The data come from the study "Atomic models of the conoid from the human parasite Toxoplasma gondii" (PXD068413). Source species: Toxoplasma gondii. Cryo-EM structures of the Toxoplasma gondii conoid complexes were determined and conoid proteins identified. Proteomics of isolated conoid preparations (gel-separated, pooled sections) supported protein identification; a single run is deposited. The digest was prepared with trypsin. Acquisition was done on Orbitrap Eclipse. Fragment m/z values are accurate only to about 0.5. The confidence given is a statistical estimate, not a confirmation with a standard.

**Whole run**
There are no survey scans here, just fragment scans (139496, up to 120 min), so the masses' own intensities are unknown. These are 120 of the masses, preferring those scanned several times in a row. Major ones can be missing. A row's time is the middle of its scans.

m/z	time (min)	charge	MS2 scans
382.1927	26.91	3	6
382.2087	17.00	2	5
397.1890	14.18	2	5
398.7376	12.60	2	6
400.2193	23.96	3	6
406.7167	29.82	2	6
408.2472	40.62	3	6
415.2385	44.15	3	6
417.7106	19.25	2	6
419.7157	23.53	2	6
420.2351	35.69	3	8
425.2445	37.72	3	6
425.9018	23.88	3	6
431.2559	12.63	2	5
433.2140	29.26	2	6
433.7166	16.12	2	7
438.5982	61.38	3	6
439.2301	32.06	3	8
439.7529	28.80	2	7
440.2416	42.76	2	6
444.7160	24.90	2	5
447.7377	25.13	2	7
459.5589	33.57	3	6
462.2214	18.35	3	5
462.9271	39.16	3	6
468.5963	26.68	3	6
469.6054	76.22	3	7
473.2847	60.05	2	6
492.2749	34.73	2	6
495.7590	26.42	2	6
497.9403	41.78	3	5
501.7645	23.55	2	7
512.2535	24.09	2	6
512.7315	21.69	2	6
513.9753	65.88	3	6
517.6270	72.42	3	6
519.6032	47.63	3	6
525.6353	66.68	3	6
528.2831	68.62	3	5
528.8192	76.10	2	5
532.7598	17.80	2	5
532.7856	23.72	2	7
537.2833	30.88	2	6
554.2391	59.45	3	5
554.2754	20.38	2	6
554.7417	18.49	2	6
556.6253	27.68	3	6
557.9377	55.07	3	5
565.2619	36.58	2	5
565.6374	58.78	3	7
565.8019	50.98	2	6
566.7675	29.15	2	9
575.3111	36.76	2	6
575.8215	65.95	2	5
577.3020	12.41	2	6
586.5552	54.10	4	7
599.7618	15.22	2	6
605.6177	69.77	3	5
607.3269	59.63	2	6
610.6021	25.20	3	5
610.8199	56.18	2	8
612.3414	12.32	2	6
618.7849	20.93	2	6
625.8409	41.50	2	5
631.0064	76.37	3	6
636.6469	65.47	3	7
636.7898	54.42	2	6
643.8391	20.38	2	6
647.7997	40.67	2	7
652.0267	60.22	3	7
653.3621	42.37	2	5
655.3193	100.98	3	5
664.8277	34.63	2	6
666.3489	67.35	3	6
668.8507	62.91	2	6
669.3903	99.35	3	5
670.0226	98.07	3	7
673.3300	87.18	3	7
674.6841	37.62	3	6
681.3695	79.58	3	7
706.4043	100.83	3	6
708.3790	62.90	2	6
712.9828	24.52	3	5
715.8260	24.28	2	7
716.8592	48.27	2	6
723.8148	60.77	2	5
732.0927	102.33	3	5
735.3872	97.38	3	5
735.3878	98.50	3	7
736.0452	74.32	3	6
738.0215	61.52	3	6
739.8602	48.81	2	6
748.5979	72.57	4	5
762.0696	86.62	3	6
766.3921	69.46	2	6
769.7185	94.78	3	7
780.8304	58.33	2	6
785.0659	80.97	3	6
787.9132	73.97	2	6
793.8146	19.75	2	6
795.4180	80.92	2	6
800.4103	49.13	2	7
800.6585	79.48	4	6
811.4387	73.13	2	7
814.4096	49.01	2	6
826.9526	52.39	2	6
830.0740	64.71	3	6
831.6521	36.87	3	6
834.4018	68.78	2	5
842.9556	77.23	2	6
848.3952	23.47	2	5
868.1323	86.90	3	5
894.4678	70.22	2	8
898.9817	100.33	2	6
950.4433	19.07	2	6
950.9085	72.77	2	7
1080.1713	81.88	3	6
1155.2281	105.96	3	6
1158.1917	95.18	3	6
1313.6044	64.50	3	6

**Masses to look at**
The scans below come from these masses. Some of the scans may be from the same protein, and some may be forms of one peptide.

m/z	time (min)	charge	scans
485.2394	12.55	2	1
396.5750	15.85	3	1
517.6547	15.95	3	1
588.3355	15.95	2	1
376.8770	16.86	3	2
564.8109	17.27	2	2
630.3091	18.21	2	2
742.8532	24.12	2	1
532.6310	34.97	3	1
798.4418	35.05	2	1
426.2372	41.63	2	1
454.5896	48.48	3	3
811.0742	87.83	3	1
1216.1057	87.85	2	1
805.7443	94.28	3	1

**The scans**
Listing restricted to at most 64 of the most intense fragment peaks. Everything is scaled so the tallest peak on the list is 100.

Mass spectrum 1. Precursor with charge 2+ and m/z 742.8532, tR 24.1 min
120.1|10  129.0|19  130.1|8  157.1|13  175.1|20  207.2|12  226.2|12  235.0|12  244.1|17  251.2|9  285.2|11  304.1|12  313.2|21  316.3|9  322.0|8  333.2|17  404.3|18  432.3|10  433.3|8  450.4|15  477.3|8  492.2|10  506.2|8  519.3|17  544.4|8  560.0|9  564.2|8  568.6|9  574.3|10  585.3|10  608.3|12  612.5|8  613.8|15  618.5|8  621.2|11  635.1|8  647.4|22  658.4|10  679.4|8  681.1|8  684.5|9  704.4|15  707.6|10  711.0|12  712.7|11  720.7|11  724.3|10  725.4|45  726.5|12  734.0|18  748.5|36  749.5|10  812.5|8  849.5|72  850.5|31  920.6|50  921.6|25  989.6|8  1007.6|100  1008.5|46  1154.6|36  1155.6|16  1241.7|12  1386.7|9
Peak identities:
175.1 y1
333.2 y3
404.3 y4
519.3 y5
647.4 y6
748.5 y7
849.5 y8
920.6 y9
1007.6 y10
1154.6 y11
1241.7 y12
621.2 y12^2+
157.1 b2
244.1 b3
316.3 y3-NH3
612.5 y12-H2O^2+
226.2 b3-H2O
313.2 b4-H2O
450.4 a5
734.0 p-H2O^2+
120.1 Imm-F
749.5 y7 isotope
850.5 y8 isotope
921.6 y9 isotope
1008.5 y10 isotope
1155.6 y11 isotope
Candidate peptides: {"VGSSFSATTQDAASR": "99%"}

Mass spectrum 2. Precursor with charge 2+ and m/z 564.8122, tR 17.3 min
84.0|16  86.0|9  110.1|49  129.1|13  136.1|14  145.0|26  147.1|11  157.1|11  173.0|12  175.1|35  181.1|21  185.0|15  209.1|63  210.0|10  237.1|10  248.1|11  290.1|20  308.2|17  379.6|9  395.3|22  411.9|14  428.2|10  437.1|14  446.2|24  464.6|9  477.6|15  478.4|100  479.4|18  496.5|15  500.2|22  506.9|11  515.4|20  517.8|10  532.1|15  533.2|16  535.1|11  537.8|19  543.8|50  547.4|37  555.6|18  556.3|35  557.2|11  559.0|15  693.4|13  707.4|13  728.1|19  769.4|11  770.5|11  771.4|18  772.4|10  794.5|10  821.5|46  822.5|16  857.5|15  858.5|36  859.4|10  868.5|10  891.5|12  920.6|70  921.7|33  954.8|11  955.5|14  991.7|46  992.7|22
Peak identities:
175.1 y1
693.4 y5
821.5 y6
920.6 y7
991.7 y8
496.5 y8^2+
209.1 b2
308.2 b3
954.8 b8
157.1 y1-H2O
290.1 b3-H2O
181.1 a2
547.4 b5-H2O or y4-NH3
556.3 p-H2O^2+
86.0 Imm-L/I
822.5 y6 isotope
921.7 y7 isotope
992.7 y8 isotope
Candidate peptides: {"HAVKEFLER": "98%"}

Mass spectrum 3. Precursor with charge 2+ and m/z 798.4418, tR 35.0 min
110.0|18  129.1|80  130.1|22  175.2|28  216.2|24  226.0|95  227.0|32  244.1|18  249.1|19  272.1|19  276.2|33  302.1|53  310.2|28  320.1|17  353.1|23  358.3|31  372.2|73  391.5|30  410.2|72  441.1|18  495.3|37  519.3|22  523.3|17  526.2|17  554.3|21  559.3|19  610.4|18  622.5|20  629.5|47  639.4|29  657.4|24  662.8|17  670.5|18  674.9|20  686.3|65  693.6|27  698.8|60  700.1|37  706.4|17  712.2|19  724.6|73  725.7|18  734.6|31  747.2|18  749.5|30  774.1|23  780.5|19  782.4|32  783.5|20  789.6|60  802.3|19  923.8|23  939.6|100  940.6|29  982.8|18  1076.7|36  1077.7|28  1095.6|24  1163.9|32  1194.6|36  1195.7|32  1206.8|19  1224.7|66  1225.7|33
Peak identities:
372.2 y3
939.6 y8
1076.7 y9
1163.9 y10
249.1 b2
320.1 b3
657.4 b6
1095.6 b10
1224.7 b11
129.1 y1-H2O
302.1 b3-H2O
639.4 b6-H2O
1206.8 b11-H2O
789.6 p-H2O^2+
110.0 Imm-H
940.6 y8 isotope
1225.7 b11 isotope
Candidate peptides: {"FTALSHPEVLEPKK": "98%"}

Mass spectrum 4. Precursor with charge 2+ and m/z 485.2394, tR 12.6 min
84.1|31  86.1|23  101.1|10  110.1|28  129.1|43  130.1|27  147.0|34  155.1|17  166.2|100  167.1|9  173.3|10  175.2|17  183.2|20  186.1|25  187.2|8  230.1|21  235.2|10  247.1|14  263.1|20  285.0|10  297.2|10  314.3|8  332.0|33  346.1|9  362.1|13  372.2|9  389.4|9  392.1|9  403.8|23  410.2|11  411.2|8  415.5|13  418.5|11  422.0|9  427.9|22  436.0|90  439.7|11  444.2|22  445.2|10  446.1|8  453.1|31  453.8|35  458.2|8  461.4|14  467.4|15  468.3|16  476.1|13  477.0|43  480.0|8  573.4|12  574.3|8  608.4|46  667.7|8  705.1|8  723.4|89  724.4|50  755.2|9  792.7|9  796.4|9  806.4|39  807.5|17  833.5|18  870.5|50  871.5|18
Peak identities:
147.0 y1
332.0 y3
461.4 y4
608.4 y5
723.4 y6
870.5 y7
436.0 y7^2+
247.1 b2
362.1 b3
129.1 y1-H2O
314.3 y3-H2O
724.4 y6 isotope
871.5 y7 isotope
Candidate peptides: {"VM[Oxidation]DFEGKK": "99%"}

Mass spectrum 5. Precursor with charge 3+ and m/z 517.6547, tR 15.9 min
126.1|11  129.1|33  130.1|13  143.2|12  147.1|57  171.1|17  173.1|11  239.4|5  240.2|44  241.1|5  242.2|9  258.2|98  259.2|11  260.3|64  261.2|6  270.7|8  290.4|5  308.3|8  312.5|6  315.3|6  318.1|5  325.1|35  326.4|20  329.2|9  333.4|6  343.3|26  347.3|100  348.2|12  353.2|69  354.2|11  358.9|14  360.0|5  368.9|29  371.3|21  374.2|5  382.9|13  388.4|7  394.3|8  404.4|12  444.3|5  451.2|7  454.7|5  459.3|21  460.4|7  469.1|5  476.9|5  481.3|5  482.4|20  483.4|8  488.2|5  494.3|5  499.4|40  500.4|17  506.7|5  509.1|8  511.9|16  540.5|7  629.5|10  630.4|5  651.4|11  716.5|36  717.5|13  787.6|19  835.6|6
Peak identities: -
Candidate peptides: unassigned

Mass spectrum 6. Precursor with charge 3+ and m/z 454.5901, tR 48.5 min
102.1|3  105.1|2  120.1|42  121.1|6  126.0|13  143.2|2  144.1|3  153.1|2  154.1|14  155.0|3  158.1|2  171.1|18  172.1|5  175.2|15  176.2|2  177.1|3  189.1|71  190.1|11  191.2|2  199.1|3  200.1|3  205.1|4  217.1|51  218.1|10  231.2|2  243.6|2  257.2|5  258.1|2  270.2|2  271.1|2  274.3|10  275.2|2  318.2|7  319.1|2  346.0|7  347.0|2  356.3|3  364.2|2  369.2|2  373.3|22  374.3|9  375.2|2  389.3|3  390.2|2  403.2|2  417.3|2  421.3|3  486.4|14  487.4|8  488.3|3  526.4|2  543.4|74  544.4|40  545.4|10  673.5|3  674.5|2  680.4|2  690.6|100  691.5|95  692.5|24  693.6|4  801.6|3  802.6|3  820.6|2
Peak identities: -
Candidate peptides: not identified

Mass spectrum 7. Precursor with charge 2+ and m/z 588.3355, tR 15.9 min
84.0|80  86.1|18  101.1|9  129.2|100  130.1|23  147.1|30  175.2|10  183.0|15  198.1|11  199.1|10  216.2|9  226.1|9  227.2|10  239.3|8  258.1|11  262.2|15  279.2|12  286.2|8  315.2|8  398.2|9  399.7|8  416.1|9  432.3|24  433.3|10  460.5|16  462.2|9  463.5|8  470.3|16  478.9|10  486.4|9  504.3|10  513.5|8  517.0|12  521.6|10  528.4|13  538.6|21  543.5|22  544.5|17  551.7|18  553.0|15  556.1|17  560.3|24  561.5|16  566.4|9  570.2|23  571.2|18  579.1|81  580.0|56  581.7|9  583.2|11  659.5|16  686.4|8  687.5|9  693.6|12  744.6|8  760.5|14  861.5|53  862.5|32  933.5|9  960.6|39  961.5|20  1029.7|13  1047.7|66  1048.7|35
Peak identities:
147.1 y1
262.2 y2
432.3 y4
560.3 y5
659.5 y6
760.5 y7
861.5 y8
960.6 y9
1047.7 y10
216.2 b2
315.2 b3
744.6 b7
1029.7 b10
129.2 y1-H2O
198.1 b2-H2O
398.2 b4-H2O
101.1 a1
579.1 p-H2O^2+
86.1 Imm-L/I
862.5 y8 isotope
961.5 y9 isotope
1048.7 y10 isotope
Candidate peptides: {"KSVTTVQGLDK": "99%"}

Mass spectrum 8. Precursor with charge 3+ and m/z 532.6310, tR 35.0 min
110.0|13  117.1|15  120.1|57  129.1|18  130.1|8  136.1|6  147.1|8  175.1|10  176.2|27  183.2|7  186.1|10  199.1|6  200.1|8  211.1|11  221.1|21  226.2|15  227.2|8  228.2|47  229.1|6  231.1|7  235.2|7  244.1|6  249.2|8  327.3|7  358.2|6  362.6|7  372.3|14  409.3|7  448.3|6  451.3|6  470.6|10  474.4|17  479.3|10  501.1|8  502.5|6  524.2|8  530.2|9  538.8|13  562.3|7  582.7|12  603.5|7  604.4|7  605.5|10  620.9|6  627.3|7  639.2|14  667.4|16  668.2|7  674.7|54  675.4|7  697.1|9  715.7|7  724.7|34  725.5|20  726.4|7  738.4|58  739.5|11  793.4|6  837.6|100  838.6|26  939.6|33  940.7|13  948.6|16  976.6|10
Same neutral mass as scan 3, at another charge and at about the same time. Recurring here: scan 3's b2, y3 and y8.
Peak identities:
147.1 y1
372.3 y3
939.6 y8
470.6 y8^2+
538.8 y9^2+
582.7 y10^2+
674.7 y12^2+
724.7 y13^2+
249.2 b2
129.1 y1-H2O
231.1 b2-H2O
221.1 a2
639.2 y11^2+ or b6-H2O
110.0 Imm-H
120.1 Imm-F
940.7 y8 isotope
Candidate peptides: {"FTALSHPEVLEPKK": "95%"}

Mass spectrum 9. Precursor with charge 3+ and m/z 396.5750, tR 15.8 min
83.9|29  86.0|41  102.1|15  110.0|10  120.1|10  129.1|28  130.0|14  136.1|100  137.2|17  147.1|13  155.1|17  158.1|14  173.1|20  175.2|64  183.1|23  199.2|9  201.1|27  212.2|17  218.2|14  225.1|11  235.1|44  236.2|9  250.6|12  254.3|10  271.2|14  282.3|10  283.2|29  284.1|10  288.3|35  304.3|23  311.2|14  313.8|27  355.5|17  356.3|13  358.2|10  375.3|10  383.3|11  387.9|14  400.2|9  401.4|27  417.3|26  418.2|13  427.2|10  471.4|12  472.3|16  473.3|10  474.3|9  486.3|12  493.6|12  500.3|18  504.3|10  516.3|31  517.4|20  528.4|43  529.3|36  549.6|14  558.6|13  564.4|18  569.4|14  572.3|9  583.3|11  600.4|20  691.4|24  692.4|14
Peak identities: -
Candidate peptides: unknown

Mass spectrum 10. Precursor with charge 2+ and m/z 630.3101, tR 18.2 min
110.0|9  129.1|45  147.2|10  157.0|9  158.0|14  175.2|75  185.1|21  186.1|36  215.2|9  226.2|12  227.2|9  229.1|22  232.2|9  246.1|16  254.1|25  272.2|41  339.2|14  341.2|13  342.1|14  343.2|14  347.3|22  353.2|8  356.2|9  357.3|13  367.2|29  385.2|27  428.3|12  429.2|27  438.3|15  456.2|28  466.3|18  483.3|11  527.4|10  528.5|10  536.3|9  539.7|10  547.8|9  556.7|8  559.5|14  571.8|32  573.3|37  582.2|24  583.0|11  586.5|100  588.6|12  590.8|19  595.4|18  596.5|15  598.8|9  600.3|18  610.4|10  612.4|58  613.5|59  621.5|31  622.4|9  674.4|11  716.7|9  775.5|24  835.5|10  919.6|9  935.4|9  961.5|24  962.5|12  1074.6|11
Peak identities:
147.2 y1
347.3 y3
573.3 y5
674.4 y6
775.5 y7
961.5 y9
1074.6 y10
186.1 b2
356.2 b4
129.1 y1-H2O
339.2 b4-NH3
621.5 p-H2O^2+
962.5 y9 isotope
Candidate peptides: {"ANLGETTPEEAK": "99%"}

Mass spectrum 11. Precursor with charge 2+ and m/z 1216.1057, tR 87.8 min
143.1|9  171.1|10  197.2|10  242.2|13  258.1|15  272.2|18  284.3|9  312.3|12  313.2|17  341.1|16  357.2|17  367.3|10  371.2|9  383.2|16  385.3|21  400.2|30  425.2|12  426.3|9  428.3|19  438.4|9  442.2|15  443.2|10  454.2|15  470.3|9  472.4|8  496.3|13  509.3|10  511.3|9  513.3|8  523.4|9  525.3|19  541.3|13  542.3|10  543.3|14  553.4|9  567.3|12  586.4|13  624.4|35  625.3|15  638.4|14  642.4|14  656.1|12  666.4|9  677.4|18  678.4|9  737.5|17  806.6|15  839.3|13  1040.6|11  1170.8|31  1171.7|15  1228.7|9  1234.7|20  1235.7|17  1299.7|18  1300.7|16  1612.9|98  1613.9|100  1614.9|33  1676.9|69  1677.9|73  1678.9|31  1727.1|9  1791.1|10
Peak identities:
272.2 y2
385.3 y3
677.4 y5
1234.7 y10
1676.9 y14
171.1 b2
242.2 b3
313.2 b4
428.3 b5
541.3 b6
642.4 b7
367.3 y3-H2O
496.3 y4-H2O
523.4 b6-H2O
624.4 b7-H2O
737.5 b8-H2O
143.1 a2
400.2 a5
513.3 a6
1040.6 a11
625.3 b7-H2O isotope
678.4 y5 isotope
1235.7 y10 isotope
1677.9 y14 isotope
Candidate peptides: {"AVAADLTLPTDEPM[Oxidation]IAEYELPR": "99%"}

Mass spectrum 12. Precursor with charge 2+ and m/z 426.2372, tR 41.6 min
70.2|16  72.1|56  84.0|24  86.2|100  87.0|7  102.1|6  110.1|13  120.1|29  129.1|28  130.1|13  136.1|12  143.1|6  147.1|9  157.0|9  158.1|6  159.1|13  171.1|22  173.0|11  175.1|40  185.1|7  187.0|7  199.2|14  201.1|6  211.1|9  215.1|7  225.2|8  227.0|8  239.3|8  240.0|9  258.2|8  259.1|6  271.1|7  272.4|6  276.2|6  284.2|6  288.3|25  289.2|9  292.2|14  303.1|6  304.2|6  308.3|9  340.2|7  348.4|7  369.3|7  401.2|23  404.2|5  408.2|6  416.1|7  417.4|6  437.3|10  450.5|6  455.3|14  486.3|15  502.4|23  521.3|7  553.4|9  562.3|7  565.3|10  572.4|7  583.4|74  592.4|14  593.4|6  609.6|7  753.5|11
Peak identities: -
Candidate peptides: unknown

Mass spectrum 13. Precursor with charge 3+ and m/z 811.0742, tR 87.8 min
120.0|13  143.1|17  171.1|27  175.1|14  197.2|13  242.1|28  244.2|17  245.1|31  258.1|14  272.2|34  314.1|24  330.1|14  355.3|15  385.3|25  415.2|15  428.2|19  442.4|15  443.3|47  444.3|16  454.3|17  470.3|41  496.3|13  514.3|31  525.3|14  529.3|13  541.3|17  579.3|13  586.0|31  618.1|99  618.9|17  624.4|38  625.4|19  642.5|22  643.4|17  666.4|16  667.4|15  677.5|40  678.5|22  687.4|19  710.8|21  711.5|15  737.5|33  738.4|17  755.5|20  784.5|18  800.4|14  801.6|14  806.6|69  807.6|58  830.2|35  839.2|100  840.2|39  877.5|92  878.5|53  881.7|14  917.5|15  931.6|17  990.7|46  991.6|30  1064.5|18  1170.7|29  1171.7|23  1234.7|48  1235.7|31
The same neutral mass as scan 11, at another charge and at about the same time. The peaks in common include scan 11's b3, b5, b6, b7, y2, y3, y5 and y10.
Peak identities:
175.1 y1
272.2 y2
385.3 y3
514.3 y4
677.5 y5
806.6 y6
877.5 y7
990.7 y8
1234.7 y10
618.1 y10^2+
839.2 y14^2+
171.1 b2
242.1 b3
428.2 b5
541.3 b6
642.5 b7
755.5 b8
624.4 b7-H2O
737.5 b8-H2O
143.1 a2
625.4 b7-H2O isotope
678.5 y5 isotope
738.4 b8-H2O isotope
878.5 y7 isotope
991.6 y8 isotope
1235.7 y10 isotope
Candidate peptides: {"AVAADLTLPTDEPM[Oxidation]IAEYELPR": "99%"}

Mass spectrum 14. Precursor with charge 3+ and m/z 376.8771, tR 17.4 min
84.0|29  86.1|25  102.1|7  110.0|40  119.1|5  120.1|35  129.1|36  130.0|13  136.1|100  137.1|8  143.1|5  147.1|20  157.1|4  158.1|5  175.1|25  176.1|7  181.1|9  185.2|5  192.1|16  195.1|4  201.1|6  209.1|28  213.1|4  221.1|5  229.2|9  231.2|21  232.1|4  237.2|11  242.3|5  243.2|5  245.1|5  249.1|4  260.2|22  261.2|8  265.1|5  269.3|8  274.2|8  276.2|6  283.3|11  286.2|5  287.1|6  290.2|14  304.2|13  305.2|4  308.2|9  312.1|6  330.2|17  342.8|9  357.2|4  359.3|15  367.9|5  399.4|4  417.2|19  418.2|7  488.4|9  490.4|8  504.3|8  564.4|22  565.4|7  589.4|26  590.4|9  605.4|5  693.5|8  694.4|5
Same neutral mass as scan 2, at another charge and at about the same time. Shared peaks include scan 2's b2, b3, y1 and y5.
Peak identities:
175.1 y1
304.2 y2
417.2 y3
564.4 y4
693.5 y5
209.1 b2
308.2 b3
283.3 b5^2+
157.1 y1-H2O
158.1 y1-NH3
286.2 y2-H2O
287.1 y2-NH3
290.2 b3-H2O
181.1 a2
86.1 Imm-L/I
110.0 Imm-H
120.1 Imm-F
418.2 y3 isotope
Candidate peptides: {"HAVKEFLER": "99%"}

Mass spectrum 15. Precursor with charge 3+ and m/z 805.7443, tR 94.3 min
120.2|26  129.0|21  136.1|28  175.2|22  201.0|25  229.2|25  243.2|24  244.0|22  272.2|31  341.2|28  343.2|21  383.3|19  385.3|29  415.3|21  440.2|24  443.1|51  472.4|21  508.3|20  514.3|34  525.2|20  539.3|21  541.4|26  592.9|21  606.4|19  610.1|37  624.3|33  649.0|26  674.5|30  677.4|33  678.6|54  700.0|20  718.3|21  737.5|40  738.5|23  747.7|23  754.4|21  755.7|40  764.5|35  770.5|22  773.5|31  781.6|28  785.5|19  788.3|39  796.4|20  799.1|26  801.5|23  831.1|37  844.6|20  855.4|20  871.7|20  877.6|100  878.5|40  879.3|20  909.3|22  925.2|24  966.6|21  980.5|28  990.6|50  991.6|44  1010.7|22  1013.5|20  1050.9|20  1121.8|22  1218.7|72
Against scan 11, this peptide measures about 15.99 Da lighter. The peaks in common include that scan's b6, y2, y3 and y5. Shifted by that mass: that scan's y10 to 1218.7.
Peak identities:
175.2 y1
272.2 y2
385.3 y3
514.3 y4
677.4 y5
877.6 y7
990.6 y8
1218.7 y10
610.1 y10^2+
674.5 y11^2+
831.1 y14^2+
541.4 b6
737.5 b8-H2O
136.1 Imm-Y
738.5 b8-H2O isotope
878.5 y7 isotope
Candidate peptides: {"AVAADLTLPTDEPMIAEYELPR": "99%"}

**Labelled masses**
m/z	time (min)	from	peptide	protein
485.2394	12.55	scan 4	VM[Oxidation]DFEGKK	Heat shock protein 90, putative (A0A125YHZ8)
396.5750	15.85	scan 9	unknown	-
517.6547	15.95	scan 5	unknown	-
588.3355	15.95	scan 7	KSVTTVQGLDK	Translation initiation factor SUI1, putative (S8EP13)
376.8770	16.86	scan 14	HAVKEFLER	Translation initiation factor SUI1, putative (S8EP13)
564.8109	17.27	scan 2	HAVKEFLER	Translation initiation factor SUI1, putative (S8EP13)
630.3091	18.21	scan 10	ANLGETTPEEAK	ARP4A
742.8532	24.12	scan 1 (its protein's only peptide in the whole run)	VGSSFSATTQDAASR	HIT-type domain-containing protein (A0A125YUE9) (rests on one peptide)
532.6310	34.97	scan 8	FTALSHPEVLEPKK	Heat shock protein 90, putative (A0A125YHZ8)
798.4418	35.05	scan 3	FTALSHPEVLEPKK	Heat shock protein 90, putative (A0A125YHZ8)
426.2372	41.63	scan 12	unknown	-
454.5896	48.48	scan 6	unknown	-
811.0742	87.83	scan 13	AVAADLTLPTDEPM[Oxidation]IAEYELPR	Heat shock protein 90, putative (A0A125YHZ8)
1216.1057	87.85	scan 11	AVAADLTLPTDEPM[Oxidation]IAEYELPR	Heat shock protein 90, putative (A0A125YHZ8)
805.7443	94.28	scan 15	AVAADLTLPTDEPMIAEYELPR	Heat shock protein 90, putative (A0A125YHZ8)

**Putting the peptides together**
- Scans 2, 7 and 14: 2 peptides of Translation initiation factor SUI1, putative (TGME49_249370, S8EP13). These scans cover residues 238-248 and 287-295 of its 309 residues.
- Scans 3, 4, 8, 11, 13 and 15: 3 peptides of Heat shock protein 90, putative (TGME49_244560, A0A125YHZ8). These scans cover residues 129-142, 628-635 and 788-809 of its 847 residues.